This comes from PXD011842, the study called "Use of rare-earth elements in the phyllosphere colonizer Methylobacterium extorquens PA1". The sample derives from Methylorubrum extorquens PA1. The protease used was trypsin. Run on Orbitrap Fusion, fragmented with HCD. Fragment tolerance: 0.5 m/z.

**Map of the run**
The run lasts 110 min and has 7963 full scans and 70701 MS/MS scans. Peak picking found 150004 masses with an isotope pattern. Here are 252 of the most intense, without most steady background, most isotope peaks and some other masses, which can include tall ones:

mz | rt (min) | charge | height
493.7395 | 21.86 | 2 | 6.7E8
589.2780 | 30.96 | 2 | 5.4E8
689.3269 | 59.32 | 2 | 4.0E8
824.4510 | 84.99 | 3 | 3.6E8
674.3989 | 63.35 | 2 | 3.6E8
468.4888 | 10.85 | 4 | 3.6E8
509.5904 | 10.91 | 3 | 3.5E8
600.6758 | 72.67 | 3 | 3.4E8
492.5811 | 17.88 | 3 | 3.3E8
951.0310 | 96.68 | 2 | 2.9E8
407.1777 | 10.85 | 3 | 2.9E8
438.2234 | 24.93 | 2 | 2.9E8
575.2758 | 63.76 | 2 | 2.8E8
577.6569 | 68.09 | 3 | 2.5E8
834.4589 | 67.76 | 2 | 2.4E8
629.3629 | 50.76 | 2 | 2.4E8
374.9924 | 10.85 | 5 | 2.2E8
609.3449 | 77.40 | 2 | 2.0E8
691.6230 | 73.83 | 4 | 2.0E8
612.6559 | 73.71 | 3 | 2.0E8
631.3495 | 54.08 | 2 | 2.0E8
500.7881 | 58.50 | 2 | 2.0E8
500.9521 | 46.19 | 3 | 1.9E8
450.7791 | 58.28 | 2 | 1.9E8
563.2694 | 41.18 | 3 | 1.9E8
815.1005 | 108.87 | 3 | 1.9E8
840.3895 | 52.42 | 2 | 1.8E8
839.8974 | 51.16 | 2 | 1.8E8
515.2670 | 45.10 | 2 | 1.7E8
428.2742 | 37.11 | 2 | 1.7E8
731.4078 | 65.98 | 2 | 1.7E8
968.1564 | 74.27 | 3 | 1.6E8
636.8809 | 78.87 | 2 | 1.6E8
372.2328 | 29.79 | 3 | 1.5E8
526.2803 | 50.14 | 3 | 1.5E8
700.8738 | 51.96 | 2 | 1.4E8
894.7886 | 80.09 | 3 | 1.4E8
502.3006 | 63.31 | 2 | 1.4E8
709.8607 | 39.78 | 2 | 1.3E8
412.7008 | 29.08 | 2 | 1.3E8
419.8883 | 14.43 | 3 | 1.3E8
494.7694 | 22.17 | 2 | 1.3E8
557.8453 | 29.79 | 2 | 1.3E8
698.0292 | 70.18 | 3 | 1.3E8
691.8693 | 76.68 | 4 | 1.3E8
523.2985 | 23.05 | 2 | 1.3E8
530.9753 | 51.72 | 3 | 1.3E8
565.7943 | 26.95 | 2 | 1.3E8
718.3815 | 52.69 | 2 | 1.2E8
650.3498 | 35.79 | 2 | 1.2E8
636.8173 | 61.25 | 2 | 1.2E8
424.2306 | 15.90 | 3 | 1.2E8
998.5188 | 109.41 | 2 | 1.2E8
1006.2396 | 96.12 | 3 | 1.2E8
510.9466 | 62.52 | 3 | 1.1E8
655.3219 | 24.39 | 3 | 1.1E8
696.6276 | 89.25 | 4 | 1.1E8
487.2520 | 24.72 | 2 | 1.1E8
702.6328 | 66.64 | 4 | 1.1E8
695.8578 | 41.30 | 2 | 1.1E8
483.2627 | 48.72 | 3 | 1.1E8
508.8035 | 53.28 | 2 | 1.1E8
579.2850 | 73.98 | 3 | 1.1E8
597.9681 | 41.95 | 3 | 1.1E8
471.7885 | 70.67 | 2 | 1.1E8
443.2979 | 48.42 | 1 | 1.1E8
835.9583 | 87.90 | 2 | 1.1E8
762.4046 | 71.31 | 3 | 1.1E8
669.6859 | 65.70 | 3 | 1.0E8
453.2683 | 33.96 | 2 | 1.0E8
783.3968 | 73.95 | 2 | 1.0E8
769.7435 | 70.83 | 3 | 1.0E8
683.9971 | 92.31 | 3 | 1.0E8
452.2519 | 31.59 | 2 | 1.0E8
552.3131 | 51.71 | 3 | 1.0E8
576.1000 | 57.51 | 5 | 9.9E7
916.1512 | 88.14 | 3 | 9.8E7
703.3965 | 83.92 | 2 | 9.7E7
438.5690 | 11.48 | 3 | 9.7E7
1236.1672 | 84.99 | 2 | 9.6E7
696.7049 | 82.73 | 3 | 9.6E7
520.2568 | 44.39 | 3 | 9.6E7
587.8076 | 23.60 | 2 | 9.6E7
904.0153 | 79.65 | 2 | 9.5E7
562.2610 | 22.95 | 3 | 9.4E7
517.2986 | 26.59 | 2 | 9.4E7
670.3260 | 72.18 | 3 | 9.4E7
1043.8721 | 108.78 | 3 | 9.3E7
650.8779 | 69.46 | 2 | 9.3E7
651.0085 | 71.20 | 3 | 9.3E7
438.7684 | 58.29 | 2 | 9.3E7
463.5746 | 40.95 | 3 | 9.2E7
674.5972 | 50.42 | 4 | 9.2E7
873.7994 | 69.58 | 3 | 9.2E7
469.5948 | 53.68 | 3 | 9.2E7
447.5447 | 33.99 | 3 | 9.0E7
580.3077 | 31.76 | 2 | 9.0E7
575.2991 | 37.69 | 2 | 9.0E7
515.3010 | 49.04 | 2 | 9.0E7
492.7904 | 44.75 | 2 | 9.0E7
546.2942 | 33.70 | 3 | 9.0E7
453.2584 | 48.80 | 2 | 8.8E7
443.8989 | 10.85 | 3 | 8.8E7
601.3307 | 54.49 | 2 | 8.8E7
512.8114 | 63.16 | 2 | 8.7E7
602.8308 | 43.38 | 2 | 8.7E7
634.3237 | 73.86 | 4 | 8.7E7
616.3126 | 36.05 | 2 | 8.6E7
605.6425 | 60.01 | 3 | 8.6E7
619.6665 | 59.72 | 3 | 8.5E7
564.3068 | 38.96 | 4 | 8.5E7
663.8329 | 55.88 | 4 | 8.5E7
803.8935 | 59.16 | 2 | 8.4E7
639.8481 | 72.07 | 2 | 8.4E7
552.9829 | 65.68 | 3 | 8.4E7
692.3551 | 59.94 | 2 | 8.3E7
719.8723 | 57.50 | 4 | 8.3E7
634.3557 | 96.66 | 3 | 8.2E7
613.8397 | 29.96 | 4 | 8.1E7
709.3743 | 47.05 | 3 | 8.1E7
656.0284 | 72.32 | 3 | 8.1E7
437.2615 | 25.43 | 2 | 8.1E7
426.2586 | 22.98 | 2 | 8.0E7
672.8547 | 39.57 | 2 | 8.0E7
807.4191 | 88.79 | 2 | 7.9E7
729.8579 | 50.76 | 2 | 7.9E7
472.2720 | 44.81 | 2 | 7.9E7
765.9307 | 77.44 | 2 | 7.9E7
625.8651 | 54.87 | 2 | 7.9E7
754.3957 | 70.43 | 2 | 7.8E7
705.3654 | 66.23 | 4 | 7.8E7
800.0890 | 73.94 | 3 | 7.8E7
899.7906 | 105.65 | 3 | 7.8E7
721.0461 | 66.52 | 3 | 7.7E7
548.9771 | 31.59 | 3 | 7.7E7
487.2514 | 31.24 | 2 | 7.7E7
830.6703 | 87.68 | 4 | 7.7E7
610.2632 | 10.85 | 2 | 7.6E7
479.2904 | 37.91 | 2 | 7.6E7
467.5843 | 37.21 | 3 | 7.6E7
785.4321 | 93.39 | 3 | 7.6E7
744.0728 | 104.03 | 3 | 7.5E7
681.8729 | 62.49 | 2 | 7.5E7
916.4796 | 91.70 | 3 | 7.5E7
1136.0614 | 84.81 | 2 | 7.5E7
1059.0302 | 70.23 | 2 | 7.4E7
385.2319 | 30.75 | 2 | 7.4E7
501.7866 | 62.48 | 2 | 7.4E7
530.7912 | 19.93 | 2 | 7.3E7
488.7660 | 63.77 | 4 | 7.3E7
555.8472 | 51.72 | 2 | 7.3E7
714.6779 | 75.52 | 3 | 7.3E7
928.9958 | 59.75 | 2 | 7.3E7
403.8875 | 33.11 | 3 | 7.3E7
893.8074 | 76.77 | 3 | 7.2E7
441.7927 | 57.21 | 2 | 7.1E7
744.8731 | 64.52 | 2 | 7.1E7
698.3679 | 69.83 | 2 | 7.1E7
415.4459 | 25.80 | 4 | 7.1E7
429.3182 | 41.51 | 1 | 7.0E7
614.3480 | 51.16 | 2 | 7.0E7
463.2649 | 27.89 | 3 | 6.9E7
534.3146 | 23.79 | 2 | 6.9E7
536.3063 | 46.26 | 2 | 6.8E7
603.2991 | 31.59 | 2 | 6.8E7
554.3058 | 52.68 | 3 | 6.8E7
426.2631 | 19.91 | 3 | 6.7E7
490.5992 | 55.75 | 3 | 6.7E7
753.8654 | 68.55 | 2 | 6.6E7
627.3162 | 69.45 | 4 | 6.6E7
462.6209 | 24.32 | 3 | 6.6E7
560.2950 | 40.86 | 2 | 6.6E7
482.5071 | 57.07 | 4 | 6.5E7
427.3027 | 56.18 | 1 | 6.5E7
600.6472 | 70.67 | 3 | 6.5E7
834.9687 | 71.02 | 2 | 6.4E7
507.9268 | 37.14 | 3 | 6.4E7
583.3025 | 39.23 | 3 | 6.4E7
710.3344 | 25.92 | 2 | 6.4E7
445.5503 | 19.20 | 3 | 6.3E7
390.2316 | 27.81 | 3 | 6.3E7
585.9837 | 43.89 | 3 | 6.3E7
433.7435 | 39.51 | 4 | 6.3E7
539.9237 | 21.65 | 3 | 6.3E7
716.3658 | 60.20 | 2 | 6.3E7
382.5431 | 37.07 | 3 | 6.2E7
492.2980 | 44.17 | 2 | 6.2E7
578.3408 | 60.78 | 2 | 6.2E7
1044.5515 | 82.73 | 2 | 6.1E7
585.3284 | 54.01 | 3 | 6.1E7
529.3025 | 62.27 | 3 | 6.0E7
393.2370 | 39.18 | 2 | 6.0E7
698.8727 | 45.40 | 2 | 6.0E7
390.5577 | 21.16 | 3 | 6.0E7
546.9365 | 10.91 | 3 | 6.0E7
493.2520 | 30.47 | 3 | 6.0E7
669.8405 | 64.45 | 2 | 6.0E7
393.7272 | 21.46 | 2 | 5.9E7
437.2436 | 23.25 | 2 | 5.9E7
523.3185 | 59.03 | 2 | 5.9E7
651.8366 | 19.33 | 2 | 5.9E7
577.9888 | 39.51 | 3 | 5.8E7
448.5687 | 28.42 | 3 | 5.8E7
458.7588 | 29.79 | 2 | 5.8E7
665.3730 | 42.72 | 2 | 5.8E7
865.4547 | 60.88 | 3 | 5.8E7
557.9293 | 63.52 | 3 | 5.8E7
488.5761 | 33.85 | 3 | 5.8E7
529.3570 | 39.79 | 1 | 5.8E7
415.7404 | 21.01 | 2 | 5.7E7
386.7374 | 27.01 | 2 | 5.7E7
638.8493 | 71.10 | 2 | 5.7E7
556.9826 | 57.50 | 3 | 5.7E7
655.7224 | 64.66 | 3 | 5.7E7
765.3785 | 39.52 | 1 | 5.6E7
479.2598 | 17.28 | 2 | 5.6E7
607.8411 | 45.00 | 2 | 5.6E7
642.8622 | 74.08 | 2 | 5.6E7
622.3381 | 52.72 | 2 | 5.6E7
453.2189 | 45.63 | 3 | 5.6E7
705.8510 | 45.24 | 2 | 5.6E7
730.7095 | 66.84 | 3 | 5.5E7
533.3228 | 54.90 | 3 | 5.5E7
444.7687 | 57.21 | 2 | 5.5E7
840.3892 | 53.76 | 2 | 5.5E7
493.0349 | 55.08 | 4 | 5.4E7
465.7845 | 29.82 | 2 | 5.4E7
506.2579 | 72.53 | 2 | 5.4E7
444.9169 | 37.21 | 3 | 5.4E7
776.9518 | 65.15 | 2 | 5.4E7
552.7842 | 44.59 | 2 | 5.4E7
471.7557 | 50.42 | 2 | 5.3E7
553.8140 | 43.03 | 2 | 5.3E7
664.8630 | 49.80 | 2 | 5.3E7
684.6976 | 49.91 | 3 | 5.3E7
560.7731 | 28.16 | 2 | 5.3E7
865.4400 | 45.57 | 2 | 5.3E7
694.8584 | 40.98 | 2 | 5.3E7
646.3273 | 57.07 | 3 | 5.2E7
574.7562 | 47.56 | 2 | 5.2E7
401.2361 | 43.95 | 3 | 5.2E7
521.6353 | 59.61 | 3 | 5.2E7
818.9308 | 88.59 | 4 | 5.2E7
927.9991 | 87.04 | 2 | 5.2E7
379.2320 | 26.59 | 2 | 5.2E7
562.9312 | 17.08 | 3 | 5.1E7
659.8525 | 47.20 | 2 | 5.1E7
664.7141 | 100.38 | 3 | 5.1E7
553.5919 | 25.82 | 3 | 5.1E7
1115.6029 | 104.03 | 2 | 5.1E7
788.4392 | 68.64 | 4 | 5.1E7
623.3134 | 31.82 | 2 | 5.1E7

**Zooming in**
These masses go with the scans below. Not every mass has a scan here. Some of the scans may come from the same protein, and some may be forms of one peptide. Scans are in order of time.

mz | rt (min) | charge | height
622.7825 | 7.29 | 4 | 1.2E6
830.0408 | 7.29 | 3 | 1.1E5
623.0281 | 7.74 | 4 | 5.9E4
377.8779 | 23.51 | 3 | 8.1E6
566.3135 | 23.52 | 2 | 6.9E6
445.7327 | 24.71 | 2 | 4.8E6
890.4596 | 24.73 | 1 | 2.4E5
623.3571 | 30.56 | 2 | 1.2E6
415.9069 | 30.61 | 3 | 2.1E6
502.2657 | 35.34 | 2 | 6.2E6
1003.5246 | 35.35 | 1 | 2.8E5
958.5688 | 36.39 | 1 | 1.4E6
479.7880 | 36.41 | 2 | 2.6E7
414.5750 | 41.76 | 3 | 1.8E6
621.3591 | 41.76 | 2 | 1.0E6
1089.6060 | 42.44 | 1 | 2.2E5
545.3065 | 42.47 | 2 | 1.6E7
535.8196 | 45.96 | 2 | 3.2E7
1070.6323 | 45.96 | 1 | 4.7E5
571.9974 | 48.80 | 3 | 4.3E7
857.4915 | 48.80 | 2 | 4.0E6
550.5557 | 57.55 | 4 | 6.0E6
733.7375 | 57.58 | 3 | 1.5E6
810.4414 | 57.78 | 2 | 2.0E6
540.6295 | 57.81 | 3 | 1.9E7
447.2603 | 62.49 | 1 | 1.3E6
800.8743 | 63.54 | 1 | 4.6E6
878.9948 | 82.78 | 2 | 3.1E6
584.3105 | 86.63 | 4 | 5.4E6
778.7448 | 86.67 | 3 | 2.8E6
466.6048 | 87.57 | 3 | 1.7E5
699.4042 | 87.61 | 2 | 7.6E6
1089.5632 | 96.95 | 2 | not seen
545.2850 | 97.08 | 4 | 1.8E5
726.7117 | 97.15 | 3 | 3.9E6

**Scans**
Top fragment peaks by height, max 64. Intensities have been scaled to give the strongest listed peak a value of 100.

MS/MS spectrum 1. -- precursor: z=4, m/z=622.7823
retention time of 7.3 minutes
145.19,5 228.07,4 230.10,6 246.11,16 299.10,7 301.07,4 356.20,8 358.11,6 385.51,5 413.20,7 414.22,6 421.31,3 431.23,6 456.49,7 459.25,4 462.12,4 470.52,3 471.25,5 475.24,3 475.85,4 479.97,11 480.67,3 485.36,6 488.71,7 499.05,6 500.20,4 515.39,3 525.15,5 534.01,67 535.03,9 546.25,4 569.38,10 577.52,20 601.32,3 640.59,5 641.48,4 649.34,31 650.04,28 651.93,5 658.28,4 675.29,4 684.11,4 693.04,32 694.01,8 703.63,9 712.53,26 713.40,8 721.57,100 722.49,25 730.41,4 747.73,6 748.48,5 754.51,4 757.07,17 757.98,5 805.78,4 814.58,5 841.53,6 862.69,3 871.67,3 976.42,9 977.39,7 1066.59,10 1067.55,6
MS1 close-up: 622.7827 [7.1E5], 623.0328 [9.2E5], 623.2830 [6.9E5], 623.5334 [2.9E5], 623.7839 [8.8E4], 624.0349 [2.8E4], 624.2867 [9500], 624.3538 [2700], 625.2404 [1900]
Possible sequences:
1. SGTANSTGANDAGSGSSPGASGKGHEAR, 99%
Ion assignments: 145.19 (b2); 246.11 (b3 or y2); 413.20 (b5-H2O); 431.23 (b5); 534.01 (y11++); 569.38 (y5); 577.52 (y12++); 601.32 (b7-H2O); 649.34 (y14++); 658.28 (b8-H2O); 693.04 (y15++); 712.53 (y16-H2O++); 721.57 (y16++); 730.41 (b9-NH3); 754.51 (y7); 757.07 (y17++); 814.58 (y18++); 841.53 (y8); 871.67 (y19++); 976.42 (b11); 977.39 (b11 M+1); 1066.59 (y11); 1067.55 (y11 M+1)

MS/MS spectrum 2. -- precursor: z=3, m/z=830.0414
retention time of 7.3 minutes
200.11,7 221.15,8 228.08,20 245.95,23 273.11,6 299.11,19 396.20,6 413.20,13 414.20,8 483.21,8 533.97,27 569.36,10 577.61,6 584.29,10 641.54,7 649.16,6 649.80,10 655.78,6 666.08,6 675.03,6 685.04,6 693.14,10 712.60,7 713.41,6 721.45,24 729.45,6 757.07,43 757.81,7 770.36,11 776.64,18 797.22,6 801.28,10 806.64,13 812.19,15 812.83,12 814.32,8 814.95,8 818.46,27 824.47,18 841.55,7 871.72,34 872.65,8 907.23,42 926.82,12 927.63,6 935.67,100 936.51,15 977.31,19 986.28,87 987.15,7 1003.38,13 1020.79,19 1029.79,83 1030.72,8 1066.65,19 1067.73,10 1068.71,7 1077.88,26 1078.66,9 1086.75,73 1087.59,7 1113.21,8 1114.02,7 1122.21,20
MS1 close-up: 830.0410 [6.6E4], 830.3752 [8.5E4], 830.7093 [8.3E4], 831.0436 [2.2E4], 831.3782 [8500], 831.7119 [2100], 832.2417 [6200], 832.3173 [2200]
The same neutral mass as scan 1, in a different charge state and at about the same time. The peaks in common include that scan's y11, y11++, y14++, y15++, y16++, y17++, y18++ and y19++.
Possible sequences:
1. SGTANSTGANDAGSGSSPGASGKGHEAR, 99%
Ion assignments: 228.08 (y2-H2O or b3-H2O); 245.95 (y2 or b3); 299.11 (b4-H2O); 413.20 (b5-H2O); 533.97 (y11++); 569.36 (y5); 649.80 (y14++); 693.14 (y15++); 721.45 (y16++); 757.07 (y17++); 801.28 (y27+++); 814.32 (y18++); 824.47 (b20++); 871.72 (y19++); 907.23 (y20++); 935.67 (y21++); 986.28 (y22++); 1029.79 (y23++); 1066.65 (y11); 1067.73 (y11 M+1); 1086.75 (y24++); 1122.21 (y25++ or b26++)

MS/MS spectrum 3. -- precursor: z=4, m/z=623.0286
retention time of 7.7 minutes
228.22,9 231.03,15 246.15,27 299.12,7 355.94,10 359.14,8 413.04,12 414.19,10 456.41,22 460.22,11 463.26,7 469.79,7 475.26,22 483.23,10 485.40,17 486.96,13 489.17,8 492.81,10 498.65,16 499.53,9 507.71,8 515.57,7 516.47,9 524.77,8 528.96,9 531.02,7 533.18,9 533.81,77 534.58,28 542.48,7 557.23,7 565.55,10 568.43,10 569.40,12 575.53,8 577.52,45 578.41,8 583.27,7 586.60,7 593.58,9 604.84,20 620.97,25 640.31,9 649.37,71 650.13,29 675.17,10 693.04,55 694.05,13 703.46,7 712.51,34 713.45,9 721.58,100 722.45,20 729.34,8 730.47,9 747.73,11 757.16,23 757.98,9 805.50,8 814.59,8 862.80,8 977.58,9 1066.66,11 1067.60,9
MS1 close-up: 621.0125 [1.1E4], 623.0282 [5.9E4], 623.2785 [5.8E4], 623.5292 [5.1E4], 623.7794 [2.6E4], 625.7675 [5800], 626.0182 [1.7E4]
Compared with scan 2, the neutral mass is about 0.98 Da heavier. Shared peaks include that scan's y5, y11, y11++, y14++, y15++, y16++, y17++ and y18++.
Possible sequences:
1. SGTANSTGAN(+0.98)DAGSGSSPGASGKGHEAR, 70%
2. SGTAN(+0.98)STGANDAGSGSSPGASGKGHEAR, 20%
Positional isomers that this scan does not fully resolve.
Ion assignments under the best match: 228.22 (b3-H2O or y2-H2O); 246.15 (b3 or y2); 299.12 (b4-H2O); 485.40 (y10++); 533.81 (y11++); 569.40 (y5); 577.52 (y12++); 620.97 (y13++); 649.37 (y14++); 693.04 (y15++); 703.46 (b17-H2O++); 712.51 (b17++); 721.58 (y16++); 729.34 (b9-H2O); 730.47 (b9-NH3); 757.16 (y17++); 814.59 (y18++); 977.58 (b11 or y22-H2O++); 1066.66 (y11); 1067.60 (y11 M+1)

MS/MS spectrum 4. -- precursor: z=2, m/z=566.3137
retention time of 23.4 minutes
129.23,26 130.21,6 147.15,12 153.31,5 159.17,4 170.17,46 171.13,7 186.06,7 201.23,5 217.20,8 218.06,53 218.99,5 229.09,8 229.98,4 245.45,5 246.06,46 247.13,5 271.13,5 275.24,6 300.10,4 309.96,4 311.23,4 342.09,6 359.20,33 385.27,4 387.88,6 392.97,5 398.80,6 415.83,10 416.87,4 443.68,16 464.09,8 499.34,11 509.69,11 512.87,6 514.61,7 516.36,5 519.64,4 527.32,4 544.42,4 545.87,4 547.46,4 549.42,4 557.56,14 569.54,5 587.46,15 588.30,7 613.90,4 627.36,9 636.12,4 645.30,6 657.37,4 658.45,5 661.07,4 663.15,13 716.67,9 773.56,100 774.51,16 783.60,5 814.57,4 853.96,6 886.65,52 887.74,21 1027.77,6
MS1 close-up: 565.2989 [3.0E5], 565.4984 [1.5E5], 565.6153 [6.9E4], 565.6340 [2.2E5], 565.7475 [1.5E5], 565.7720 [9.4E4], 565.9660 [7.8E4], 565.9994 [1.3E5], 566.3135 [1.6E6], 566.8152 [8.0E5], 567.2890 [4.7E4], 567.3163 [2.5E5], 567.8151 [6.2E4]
Possible sequences:
1. NMIGAEQLKK, 99%
Ion assignments: 129.23 (y1-H2O); 147.15 (y1); 218.06 (a2); 229.09 (b2-NH3); 246.06 (b2); 275.24 (y2); 342.09 (b3-NH3); 359.20 (b3); 443.68 (y8++); 499.34 (y4-NH3); 509.69 (y9++); 516.36 (y4); 557.56 (precursor-H2O++); 627.36 (y5-H2O); 645.30 (y5); 716.67 (y6); 773.56 (y7); 774.51 (y7 M+1); 886.65 (y8); 887.74 (y8 M+1)

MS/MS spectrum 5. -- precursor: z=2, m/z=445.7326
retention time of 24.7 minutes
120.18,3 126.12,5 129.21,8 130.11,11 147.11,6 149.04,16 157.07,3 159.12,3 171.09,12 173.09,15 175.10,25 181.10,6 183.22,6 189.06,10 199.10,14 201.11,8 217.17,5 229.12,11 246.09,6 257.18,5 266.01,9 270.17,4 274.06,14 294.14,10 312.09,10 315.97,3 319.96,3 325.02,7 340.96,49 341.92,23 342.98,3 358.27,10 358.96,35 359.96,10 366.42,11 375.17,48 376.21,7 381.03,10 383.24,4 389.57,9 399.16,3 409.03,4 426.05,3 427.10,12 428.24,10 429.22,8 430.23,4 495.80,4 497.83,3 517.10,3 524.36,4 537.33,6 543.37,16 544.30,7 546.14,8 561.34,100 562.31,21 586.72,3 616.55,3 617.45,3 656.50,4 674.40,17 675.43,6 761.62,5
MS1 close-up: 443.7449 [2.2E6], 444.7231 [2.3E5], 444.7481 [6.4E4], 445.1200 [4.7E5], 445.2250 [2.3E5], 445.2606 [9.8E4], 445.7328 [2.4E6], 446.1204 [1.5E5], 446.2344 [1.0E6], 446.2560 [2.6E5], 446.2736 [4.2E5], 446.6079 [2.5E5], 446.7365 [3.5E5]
Possible sequences:
1. ESLDATVR, 99%
Ion assignments: 157.07 (y1-H2O); 175.10 (y1); 189.06 (a2); 199.10 (b2-H2O); 217.17 (b2); 257.18 (y2-NH3); 274.06 (y2); 312.09 (b3-H2O); 358.27 (y3-NH3); 375.17 (y3); 376.21 (y3 M+1); 427.10 (b4-H2O); 561.34 (y5); 562.31 (y5 M+1); 674.40 (y6); 675.43 (y6 M+1)

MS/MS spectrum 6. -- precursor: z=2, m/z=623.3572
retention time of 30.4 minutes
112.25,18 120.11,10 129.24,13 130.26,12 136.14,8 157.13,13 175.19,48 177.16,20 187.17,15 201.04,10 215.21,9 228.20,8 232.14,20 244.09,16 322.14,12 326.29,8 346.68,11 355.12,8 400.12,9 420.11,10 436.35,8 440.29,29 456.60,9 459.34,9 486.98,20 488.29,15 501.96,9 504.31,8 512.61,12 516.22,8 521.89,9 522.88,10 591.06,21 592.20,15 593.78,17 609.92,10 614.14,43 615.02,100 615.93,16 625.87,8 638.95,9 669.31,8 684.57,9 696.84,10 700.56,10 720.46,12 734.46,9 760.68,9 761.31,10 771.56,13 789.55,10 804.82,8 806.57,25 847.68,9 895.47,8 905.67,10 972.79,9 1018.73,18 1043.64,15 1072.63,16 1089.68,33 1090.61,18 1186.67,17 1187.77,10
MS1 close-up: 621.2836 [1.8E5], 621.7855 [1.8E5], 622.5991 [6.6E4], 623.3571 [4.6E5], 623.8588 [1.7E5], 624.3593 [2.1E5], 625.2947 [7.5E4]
Possible sequences:
1. RAIVPYANSVR, 99%
Ion assignments: 129.24 (a1); 136.14 (immonium Y); 157.13 (y1-H2O); 175.19 (y1); 228.20 (b2); 440.29 (b4); 614.14 (precursor-H2O++); 700.56 (b6); 771.56 (b7); 806.57 (y7); 905.67 (y8); 972.79 (b9); 1018.73 (y9); 1072.63 (y10-NH3); 1089.68 (y10); 1090.61 (y10 M+1)

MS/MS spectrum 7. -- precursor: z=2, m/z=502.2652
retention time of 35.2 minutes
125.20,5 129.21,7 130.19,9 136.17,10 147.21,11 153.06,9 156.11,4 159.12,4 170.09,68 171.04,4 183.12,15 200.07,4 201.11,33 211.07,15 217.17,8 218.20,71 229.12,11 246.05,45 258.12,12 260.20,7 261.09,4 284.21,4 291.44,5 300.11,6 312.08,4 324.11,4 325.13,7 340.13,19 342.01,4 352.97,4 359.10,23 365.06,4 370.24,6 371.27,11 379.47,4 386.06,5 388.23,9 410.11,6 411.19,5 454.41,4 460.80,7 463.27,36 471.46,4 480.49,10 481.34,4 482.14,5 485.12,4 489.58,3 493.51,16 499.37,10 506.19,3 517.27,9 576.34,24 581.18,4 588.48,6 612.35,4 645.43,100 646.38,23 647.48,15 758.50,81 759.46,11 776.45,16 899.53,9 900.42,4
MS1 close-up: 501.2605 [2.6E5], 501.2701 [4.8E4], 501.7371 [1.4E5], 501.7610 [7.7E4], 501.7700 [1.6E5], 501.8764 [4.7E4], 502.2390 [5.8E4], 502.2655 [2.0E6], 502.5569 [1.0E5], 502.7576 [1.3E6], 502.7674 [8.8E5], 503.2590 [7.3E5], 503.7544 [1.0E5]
Relative to scan 4, the neutral mass is about 128.10 Da lighter. The peaks in common include that scan's b2, b3 and y1. Shifted by that mass: scan 4's y4 to 388.23 (y3 here), y5 to 517.27 (y4 here), y7 to 645.43 (y6 here), y8 to 758.50 (y7 here).
Possible sequences:
1. NMIGAEQLK, 99%
Ion assignments: 129.21 (y1-H2O); 130.19 (y1-NH3); 147.21 (y1); 218.20 (a2); 229.12 (b2-NH3); 246.05 (b2); 260.20 (y2); 342.01 (b3-NH3); 359.10 (b3); 370.24 (y3-H2O); 388.23 (y3); 493.51 (precursor-H2O++); 499.37 (y4-H2O); 517.27 (y4); 645.43 (y6); 646.38 (y6 M+1); 758.50 (y7); 759.46 (y7 M+1)

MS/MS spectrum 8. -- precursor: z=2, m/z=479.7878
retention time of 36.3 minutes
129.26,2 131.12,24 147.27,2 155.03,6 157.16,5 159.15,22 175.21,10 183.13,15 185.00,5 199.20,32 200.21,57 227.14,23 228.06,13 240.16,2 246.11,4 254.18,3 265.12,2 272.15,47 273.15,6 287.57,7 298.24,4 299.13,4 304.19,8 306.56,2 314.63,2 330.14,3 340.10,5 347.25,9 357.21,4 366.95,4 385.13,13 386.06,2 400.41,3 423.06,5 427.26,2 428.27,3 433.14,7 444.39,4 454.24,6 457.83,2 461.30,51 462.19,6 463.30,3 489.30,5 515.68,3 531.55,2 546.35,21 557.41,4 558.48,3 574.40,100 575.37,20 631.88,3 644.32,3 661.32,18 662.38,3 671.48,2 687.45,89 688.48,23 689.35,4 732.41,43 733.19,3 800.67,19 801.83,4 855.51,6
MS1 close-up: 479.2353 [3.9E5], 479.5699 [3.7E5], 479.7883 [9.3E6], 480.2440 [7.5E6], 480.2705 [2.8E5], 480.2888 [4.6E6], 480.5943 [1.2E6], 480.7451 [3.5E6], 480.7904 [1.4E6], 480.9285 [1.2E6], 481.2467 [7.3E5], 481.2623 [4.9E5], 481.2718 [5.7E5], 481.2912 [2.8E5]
Possible sequences:
1. SAILINTAR, 99%
Ion assignments: 131.12 (a2); 157.16 (y1-H2O); 159.15 (b2); 175.21 (y1); 246.11 (y2); 254.18 (b3-H2O); 272.15 (b3); 347.25 (y3); 461.30 (y4); 462.19 (y4 M+1); 557.41 (y5-NH3); 574.40 (y5); 575.37 (y5 M+1); 687.45 (y6); 688.48 (y6 M+1); 800.67 (y7); 801.83 (y7 M+1)

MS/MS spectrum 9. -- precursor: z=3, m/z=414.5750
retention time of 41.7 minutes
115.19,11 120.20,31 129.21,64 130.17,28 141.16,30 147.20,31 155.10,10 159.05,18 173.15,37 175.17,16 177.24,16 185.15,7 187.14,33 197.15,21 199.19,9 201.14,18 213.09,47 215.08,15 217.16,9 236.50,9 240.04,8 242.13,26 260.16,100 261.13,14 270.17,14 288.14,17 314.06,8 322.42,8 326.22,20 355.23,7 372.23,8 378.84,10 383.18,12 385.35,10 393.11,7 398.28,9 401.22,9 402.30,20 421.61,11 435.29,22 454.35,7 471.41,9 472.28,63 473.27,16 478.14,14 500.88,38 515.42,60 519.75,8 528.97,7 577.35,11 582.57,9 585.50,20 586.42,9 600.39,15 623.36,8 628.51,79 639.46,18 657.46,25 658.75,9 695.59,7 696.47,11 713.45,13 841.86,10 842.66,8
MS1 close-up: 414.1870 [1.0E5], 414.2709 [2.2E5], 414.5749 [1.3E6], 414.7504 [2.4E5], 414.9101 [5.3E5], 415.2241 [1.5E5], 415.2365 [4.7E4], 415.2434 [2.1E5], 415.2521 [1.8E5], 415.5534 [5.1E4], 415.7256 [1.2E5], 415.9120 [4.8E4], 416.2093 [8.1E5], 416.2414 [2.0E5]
Possible sequences:
1. ADTLKQLPDLK, 99%
Ion assignments: 129.21 (y1-H2O); 147.20 (y1); 159.05 (a2); 187.14 (b2); 260.16 (a3 or y2); 270.17 (b3-H2O); 288.14 (b3); 401.22 (b4); 421.61 (y7++); 454.35 (y4-H2O); 472.28 (y4); 473.27 (y4 M+1); 478.14 (y8++); 585.50 (y5); 586.42 (y5 M+1); 639.46 (b6-H2O); 657.46 (b6); 696.47 (y6-NH3); 713.45 (y6)

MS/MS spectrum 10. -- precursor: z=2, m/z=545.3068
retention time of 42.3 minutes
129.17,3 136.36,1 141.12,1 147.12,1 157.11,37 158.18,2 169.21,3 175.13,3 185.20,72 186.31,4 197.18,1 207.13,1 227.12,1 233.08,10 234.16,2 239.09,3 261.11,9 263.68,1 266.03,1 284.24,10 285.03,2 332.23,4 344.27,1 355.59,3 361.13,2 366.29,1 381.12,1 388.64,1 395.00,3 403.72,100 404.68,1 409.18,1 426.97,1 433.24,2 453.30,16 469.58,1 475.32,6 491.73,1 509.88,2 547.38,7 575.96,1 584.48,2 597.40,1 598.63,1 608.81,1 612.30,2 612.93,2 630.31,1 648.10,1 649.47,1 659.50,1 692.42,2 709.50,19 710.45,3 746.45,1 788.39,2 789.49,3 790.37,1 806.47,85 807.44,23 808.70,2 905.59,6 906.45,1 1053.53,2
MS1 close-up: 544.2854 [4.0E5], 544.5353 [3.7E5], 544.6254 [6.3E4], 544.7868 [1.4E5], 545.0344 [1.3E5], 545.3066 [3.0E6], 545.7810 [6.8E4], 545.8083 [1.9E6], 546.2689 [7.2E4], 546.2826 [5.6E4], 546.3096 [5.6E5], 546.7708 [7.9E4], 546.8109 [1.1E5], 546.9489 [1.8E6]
Compared with scan 6, this peptide measures about 156.10 Da lighter. Recurring here: scan 6's y1, y7 and y8. Moved by the same mass: that scan's b4 to 284.24 (b3 here).
Possible sequences:
1. AIVPYANSVR, 99%
Ion assignments: 157.11 (a2); 175.13 (y1); 185.20 (b2); 284.24 (b3); 361.13 (y3); 403.72 (y7++); 453.30 (y8++); 475.32 (y4); 692.42 (y6-NH3); 709.50 (y6); 710.45 (y6 M+1); 789.49 (y7-NH3); 790.37 (y7-NH3 M+1); 806.47 (y7); 807.44 (y7 M+1); 905.59 (y8); 906.45 (y8 M+1)

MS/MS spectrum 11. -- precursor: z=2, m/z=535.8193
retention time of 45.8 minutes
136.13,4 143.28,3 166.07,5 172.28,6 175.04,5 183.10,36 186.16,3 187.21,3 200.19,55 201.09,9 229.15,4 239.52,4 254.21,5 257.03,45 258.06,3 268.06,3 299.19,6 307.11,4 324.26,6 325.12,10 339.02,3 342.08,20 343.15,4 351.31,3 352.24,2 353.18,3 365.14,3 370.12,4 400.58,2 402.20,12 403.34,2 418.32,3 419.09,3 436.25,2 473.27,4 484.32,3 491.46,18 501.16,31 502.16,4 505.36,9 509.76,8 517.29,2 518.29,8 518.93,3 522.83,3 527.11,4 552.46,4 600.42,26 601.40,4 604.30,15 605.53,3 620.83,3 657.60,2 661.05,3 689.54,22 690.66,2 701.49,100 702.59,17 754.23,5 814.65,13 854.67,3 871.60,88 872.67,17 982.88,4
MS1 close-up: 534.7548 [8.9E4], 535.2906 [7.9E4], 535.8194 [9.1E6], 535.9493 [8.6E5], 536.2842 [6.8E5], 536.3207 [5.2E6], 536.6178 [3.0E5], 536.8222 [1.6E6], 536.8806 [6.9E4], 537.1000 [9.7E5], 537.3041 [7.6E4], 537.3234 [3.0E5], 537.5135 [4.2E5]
Possible sequences:
1. AQGITVVNIR, 99%
Ion assignments: 172.28 (a2); 175.04 (y1); 183.10 (b2-NH3); 200.19 (b2); 229.15 (a3); 257.03 (b3); 342.08 (a4 or y6-H2O++); 353.18 (b4-NH3); 370.12 (b4); 402.20 (y3); 403.34 (y3 M+1); 484.32 (y4-NH3); 491.46 (y9-H2O++); 501.16 (y4); 502.16 (y4 M+1); 552.46 (b6-H2O); 600.42 (y5); 601.40 (y5 M+1); 701.49 (y6); 702.59 (y6 M+1); 814.65 (y7); 871.60 (y8); 872.67 (y8 M+1)

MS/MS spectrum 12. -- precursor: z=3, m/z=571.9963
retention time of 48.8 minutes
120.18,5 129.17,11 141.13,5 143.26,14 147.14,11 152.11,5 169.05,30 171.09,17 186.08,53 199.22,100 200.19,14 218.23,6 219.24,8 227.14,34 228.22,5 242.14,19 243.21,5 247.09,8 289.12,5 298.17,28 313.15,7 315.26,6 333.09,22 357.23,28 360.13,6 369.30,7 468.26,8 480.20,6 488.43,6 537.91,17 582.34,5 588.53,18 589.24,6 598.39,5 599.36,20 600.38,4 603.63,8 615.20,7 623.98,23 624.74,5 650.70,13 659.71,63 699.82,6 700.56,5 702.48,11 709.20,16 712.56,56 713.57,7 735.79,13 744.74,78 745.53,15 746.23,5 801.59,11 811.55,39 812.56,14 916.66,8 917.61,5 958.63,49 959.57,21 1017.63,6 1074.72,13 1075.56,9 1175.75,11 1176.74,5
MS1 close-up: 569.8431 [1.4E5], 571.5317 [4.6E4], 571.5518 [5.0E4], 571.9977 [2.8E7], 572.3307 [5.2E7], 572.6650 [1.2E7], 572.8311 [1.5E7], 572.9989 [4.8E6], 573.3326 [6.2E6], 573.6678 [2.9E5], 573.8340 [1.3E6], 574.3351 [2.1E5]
Possible sequences:
1. LIAVAATGTDVVDKAAAK, 99%
Ion assignments: 129.17 (y1-H2O); 147.14 (y1); 199.22 (a2); 218.23 (y2); 227.14 (b2); 289.12 (y3); 298.17 (b3); 360.13 (y4); 369.30 (a4); 468.26 (b5); 488.43 (y5); 537.91 (y11++); 588.53 (y12++); 623.98 (y13++); 659.71 (y14++); 699.82 (y15-H2O++); 702.48 (y7); 709.20 (y15++); 744.74 (y16++); 801.59 (y8); 916.66 (y9); 917.61 (y9 M+1); 1017.63 (y10); 1074.72 (y11); 1075.56 (y11 M+1); 1175.75 (y12); 1176.74 (y12 M+1)

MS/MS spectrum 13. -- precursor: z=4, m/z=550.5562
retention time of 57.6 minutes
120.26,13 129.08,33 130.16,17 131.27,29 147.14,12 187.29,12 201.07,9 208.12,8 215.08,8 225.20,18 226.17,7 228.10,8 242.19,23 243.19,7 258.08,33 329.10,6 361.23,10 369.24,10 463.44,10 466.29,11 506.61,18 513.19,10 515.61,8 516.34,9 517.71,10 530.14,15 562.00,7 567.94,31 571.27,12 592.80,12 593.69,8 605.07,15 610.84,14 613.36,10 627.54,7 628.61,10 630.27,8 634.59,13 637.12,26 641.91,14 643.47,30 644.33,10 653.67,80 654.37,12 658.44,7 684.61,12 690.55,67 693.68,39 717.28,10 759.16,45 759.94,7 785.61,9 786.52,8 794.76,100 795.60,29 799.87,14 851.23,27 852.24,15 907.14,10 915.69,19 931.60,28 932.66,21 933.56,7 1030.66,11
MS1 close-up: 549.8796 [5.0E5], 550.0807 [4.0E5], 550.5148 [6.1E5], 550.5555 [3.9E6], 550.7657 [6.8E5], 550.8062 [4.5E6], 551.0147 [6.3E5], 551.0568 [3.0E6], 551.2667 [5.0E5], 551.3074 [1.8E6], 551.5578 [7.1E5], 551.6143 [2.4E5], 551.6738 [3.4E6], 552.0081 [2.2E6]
Possible sequences:
1. LQGAEIAMINKVPMRADTLK, 99%
Ion assignments: 129.08 (y1-H2O); 147.14 (y1); 225.20 (b2-NH3); 242.19 (b2); 361.23 (y3); 466.29 (y8++); 530.14 (y14+++ or y5-NH3); 567.94 (y15+++); 610.84 (y16+++); 634.59 (y17+++ or b12++); 637.12 (y11++); 653.67 (y18+++); 693.68 (y12++); 759.16 (y13++); 794.76 (y14++); 851.23 (y15++); 915.69 (y16++); 931.60 (y8); 932.66 (y8 M+1); 1030.66 (y9)

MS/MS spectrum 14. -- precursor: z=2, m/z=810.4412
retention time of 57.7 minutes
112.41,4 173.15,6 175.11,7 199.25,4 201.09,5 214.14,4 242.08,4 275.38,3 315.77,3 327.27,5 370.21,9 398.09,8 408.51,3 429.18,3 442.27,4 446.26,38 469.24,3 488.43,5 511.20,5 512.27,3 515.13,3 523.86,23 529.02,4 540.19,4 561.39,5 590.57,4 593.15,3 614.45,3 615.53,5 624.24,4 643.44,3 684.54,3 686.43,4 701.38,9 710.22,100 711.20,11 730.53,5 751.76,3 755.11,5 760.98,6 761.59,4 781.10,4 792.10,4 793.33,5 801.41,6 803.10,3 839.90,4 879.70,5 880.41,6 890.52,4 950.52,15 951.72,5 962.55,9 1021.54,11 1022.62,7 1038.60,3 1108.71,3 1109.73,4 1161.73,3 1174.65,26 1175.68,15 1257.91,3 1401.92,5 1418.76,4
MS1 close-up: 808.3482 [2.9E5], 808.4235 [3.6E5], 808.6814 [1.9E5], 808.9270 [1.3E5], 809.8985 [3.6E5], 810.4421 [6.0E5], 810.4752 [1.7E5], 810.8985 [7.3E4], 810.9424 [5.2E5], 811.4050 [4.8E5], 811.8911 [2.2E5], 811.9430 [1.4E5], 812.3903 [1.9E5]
Possible sequences:
1. VVFLDRESLDATVR, 99%
Ion assignments: 175.11 (y1); 199.25 (b2); 429.18 (y4-NH3); 442.27 (b4-NH3); 446.26 (y4); 523.86 (y9++); 561.39 (y5); 730.53 (b6); 760.98 (y13++); 801.41 (precursor-H2O++); 890.52 (y8); 1161.73 (y10); 1174.65 (b10); 1175.68 (b10 M+1)

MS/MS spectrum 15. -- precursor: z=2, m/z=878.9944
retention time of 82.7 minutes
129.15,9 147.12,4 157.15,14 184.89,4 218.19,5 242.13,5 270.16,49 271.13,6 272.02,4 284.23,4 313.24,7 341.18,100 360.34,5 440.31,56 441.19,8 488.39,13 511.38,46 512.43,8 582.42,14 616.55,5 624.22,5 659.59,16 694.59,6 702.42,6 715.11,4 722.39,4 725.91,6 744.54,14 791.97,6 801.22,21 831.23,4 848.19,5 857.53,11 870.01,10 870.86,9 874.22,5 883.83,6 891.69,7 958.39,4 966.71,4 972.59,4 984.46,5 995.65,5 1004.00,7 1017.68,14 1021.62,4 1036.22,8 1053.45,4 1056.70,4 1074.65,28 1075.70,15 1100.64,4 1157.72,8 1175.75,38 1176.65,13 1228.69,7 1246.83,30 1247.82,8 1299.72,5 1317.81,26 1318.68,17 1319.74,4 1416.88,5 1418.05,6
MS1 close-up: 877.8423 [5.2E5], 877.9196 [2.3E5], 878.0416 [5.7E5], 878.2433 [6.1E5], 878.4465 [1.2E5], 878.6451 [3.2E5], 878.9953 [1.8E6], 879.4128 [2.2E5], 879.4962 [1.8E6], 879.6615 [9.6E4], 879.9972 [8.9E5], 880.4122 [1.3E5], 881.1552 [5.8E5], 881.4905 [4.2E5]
Against scan 12, this peptide measures about 43.01 Da heavier. Shared peaks include scan 12's y4, y5, y7, y10, y11, y12, y14++ and y16++. Moved by the same mass: that scan's b2 to 270.16, b3 to 341.18, b5 to 511.38.
Possible sequences:
1. (+43.01)-LIAVAATGTDVVDKAAAK, 90%
Ion assignments: 129.15 (a1 or y1-H2O); 147.12 (y1); 157.15 (b1); 218.19 (y2); 242.13 (a2); 270.16 (b2); 313.24 (a3); 341.18 (b3); 360.34 (y4); 440.31 (b4); 441.19 (b4 M+1); 488.39 (y5); 511.38 (b5); 512.43 (b5 M+1); 582.42 (b6); 659.59 (y14++); 702.42 (y7); 722.39 (b8-H2O); 744.54 (y16++); 801.22 (y17++); 870.01 (precursor-H2O++); 1017.68 (y10); 1056.70 (y11-H2O); 1074.65 (y11); 1075.70 (y11 M+1); 1157.72 (y12-H2O); 1175.75 (y12); 1176.65 (y12 M+1); 1228.69 (y13-H2O); 1246.83 (y13); 1247.82 (y13 M+1); 1299.72 (y14-H2O); 1317.81 (y14); 1318.68 (y14 M+1); 1416.88 (y15); 1418.05 (y15 M+1)

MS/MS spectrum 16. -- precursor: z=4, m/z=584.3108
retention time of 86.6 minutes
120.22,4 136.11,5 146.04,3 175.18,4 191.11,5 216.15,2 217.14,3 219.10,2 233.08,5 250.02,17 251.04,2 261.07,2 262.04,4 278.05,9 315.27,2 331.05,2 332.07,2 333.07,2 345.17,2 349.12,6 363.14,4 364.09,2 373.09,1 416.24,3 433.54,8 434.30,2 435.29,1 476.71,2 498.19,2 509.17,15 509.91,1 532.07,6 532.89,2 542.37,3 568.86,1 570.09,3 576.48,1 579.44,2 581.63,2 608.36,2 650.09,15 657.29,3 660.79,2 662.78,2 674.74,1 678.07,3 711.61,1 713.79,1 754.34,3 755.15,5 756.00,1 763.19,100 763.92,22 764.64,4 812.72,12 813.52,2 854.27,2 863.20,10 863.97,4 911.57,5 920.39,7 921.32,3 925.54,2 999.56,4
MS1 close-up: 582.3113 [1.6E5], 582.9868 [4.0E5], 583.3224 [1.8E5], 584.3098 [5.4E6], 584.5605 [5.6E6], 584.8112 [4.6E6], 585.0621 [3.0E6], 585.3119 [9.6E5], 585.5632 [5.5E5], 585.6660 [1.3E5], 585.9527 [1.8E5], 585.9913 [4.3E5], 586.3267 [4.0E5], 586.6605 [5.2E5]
Possible sequences:
1. NYAFNTVPEHVVGLMFALRR, 99%
Ion assignments: 120.22 (immonium F); 136.11 (immonium Y); 175.18 (y1); 250.02 (a2); 278.05 (b2); 349.12 (b3); 433.54 (y11+++); 509.17 (y13+++); 650.09 (y11++); 763.19 (y13++); 812.72 (y14++); 863.20 (y15++)

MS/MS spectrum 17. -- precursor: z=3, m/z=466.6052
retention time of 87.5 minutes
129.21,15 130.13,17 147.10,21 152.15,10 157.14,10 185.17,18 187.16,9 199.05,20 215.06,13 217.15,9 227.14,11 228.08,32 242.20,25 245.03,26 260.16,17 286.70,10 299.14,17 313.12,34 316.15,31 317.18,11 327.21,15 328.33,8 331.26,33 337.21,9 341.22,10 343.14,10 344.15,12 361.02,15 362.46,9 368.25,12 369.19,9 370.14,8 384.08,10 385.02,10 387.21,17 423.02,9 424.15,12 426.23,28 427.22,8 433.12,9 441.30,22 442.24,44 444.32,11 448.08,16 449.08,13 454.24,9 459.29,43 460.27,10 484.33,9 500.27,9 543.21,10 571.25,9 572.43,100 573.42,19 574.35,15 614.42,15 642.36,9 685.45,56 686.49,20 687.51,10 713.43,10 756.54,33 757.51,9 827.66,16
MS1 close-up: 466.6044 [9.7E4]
Possible sequences:
1. GGLVDEAALLQALK, 99%
Ion assignments: 130.13 (y1-NH3); 147.10 (y1); 228.08 (b3); 242.20 (y2-H2O); 260.16 (y2); 327.21 (b4); 331.26 (y3); 441.30 (y4-H2O); 442.24 (b5); 459.29 (y4); 460.27 (y4 M+1); 571.25 (b6); 572.43 (y5); 573.42 (y5 M+1); 642.36 (b7 or y12++); 685.45 (y6); 686.49 (y6 M+1); 713.43 (b8); 756.54 (y7); 757.51 (y7 M+1)

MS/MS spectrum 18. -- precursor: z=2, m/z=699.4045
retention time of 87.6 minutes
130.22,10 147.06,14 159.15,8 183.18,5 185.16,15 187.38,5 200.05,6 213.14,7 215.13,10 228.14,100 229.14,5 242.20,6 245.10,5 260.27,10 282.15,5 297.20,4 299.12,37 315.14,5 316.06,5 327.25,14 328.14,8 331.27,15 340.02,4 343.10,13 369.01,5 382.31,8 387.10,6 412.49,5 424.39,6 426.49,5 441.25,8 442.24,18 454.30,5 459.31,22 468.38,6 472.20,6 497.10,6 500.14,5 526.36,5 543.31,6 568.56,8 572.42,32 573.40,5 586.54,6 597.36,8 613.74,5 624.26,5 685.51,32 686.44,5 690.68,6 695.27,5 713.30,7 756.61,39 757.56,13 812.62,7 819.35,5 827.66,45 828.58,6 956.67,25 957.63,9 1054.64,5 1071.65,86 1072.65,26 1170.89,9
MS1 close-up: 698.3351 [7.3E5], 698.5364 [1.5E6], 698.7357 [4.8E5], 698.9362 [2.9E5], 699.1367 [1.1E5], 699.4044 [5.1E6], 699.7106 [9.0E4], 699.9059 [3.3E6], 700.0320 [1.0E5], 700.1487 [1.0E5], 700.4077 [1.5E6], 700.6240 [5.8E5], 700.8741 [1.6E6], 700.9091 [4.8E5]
The same neutral mass as scan 17, in a different charge state and at about the same time. Shared peaks include scan 17's b8, y1, y2, y3, y4, y5, y6 and y7.
Possible sequences:
1. GGLVDEAALLQALK, 99%
Ion assignments: 130.22 (y1-NH3); 147.06 (y1); 228.14 (b3); 242.20 (y2-H2O); 260.27 (y2); 327.25 (b4); 331.27 (y3); 424.39 (b5-H2O); 441.25 (y4-H2O); 442.24 (b5); 459.31 (y4); 543.31 (a6); 572.42 (y5); 573.40 (y5 M+1); 624.26 (b7-H2O); 685.51 (y6); 686.44 (y6 M+1); 713.30 (b8); 756.61 (y7); 757.56 (y7 M+1); 827.66 (y8); 828.58 (y8 M+1); 956.67 (y9); 957.63 (y9 M+1); 1054.64 (y10-NH3); 1071.65 (y10); 1072.65 (y10 M+1); 1170.89 (y11)

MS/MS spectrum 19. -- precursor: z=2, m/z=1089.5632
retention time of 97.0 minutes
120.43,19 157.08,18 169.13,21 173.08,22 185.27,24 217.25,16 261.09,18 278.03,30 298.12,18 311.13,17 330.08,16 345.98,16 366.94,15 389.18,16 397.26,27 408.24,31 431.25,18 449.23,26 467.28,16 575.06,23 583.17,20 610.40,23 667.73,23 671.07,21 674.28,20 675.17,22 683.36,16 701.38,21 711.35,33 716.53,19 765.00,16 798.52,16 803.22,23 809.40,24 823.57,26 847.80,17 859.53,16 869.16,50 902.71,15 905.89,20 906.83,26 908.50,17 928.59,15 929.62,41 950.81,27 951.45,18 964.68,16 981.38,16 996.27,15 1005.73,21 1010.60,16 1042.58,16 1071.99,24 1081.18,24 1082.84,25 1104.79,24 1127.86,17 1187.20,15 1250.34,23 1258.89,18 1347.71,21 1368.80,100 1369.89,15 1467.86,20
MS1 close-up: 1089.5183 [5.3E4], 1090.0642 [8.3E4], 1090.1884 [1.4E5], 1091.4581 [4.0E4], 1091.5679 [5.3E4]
Possible sequences:
1. NYAFNTVPEHVVGLMFALR, 90%
Ion assignments: 157.08 (y1-H2O); 261.09 (b2-NH3); 278.03 (b2); 610.40 (b5); 683.36 (a6); 711.35 (b6); 1005.73 (y9); 1368.80 (y12); 1369.89 (y12 M+1); 1467.86 (y13)

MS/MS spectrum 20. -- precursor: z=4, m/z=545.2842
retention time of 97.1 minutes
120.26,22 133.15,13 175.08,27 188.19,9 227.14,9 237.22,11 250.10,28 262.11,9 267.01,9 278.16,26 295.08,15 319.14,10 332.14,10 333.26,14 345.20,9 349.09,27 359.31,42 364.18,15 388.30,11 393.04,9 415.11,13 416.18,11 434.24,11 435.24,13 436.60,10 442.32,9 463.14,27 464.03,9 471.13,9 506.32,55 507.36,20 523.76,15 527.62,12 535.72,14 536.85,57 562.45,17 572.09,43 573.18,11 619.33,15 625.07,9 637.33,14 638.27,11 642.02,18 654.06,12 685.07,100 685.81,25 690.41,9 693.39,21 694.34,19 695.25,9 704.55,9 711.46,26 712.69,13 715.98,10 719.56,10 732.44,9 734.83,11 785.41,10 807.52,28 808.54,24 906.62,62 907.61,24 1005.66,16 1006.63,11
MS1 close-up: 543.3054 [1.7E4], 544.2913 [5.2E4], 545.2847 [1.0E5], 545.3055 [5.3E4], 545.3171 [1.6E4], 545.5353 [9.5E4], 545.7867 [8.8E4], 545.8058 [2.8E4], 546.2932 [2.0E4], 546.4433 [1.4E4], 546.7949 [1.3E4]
Same neutral mass as scan 19, in a different charge state and at about the same time. Shared peaks include that scan's b2, b6 and y9.
Possible sequences:
1. NYAFNTVPEHVVGLMFALR, 99%
Ion assignments: 120.26 (immonium F); 175.08 (y1 or b3++); 278.16 (b2); 332.14 (b3-NH3); 359.31 (y3); 506.32 (y4); 507.36 (y4 M+1); 572.09 (y10++); 685.07 (y12++); 693.39 (b6-H2O); 711.46 (b6); 732.44 (y6-H2O); 807.52 (y7); 906.62 (y8); 907.61 (y8 M+1); 1005.66 (y9); 1006.63 (y9 M+1)

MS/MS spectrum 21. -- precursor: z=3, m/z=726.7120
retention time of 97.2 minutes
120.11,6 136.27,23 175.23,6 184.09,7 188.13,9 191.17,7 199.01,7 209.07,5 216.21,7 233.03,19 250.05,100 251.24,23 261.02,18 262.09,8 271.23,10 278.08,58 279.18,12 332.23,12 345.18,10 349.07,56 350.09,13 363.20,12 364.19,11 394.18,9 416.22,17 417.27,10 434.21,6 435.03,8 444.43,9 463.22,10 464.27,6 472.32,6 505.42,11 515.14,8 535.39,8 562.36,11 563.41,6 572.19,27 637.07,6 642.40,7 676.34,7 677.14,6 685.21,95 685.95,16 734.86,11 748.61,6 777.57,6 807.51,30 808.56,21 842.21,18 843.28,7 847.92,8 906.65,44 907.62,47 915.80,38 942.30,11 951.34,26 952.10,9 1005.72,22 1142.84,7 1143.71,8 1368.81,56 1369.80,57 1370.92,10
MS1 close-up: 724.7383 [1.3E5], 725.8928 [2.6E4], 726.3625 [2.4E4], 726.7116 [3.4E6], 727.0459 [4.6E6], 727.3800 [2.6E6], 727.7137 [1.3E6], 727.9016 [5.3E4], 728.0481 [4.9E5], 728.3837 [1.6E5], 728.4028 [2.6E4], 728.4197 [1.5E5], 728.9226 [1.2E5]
The same neutral mass as scan 19, at another charge and at about the same time. Recurring here: scan 19's b2, y9 and y12.
Possible sequences:
1. NYAFNTVPEHVVGLMFALR, 99%
Ion assignments: 120.11 (immonium F); 136.27 (immonium Y); 175.23 (y1); 250.05 (a2); 261.02 (b2-NH3); 271.23 (y2-NH3); 278.08 (b2); 332.23 (b3-NH3); 349.07 (b3); 350.09 (b3 M+1); 572.19 (y10++); 685.21 (y12++); 734.86 (y13++); 807.51 (y7); 842.21 (y15++); 906.65 (y8); 907.62 (b8); 915.80 (y16++); 942.30 (y17-H2O++); 951.34 (y17++); 1005.72 (y9); 1142.84 (y10); 1368.81 (y12); 1369.80 (y12 M+1)

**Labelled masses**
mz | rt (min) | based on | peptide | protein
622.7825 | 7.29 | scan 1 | SGTANSTGANDAGSGSSPGASGKGHEAR | Lipoprotein (A0A1S1P2C3)
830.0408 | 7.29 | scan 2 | SGTANSTGANDAGSGSSPGASGKGHEAR | Lipoprotein (A0A1S1P2C3)
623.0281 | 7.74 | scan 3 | SGTANSTGAN(+0.98)DAGSGSSPGASGKGHEAR (site uncertain) | Lipoprotein (A0A1S1P2C3)
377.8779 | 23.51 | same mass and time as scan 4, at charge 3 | NMIGAEQLKK | hprA
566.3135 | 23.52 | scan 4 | NMIGAEQLKK | hprA
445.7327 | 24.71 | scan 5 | ESLDATVR | hprA
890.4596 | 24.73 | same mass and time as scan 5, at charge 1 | ESLDATVR | hprA
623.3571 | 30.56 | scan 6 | RAIVPYANSVR | hprA
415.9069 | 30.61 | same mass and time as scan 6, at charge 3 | RAIVPYANSVR | hprA
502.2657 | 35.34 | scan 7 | NMIGAEQLK | hprA
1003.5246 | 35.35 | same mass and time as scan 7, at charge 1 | NMIGAEQLK | hprA
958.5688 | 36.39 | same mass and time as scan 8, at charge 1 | SAILINTAR | hprA
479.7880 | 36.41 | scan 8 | SAILINTAR | hprA
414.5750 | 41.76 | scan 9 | ADTLKQLPDLK | hprA
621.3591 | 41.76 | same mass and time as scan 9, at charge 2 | ADTLKQLPDLK | hprA
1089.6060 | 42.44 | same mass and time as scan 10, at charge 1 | AIVPYANSVR | hprA
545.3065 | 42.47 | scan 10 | AIVPYANSVR | hprA
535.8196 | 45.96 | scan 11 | AQGITVVNIR | hprA
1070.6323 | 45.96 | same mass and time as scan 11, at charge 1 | AQGITVVNIR | hprA
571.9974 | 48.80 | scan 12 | LIAVAATGTDVVDKAAAK | hprA
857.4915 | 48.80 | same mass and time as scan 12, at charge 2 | LIAVAATGTDVVDKAAAK | hprA
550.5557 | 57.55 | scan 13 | LQGAEIAMINKVPMRADTLK | hprA
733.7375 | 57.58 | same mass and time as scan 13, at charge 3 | LQGAEIAMINKVPMRADTLK | hprA
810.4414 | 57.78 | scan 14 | VVFLDRESLDATVR | hprA
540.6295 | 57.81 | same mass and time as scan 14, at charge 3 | VVFLDRESLDATVR | hprA
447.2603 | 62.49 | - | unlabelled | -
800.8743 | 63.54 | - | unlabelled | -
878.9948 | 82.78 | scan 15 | (+43.01)-LIAVAATGTDVVDKAAAK | hprA
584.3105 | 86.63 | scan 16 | NYAFNTVPEHVVGLMFALRR | hprA
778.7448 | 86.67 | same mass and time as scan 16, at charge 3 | NYAFNTVPEHVVGLMFALRR | hprA
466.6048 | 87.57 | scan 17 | GGLVDEAALLQALK | hprA
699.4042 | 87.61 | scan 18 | GGLVDEAALLQALK | hprA
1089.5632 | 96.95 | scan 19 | NYAFNTVPEHVVGLMFALR | hprA
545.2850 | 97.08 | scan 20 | NYAFNTVPEHVVGLMFALR | hprA
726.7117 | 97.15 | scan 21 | NYAFNTVPEHVVGLMFALR | hprA

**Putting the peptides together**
- Scans 4, 5, 6, 7, 8, 9, 10, 11, 12, 13, 14, 15, 16, 17, 18, 19, 20 and 21: 14 peptides of Glycerate dehydrogenase (hprA, A0A1S1P8W2, Methylorubrum extorquens). These scans cover residues 5-18, 42-125, 209-218 and 222-244 of its 314 residues.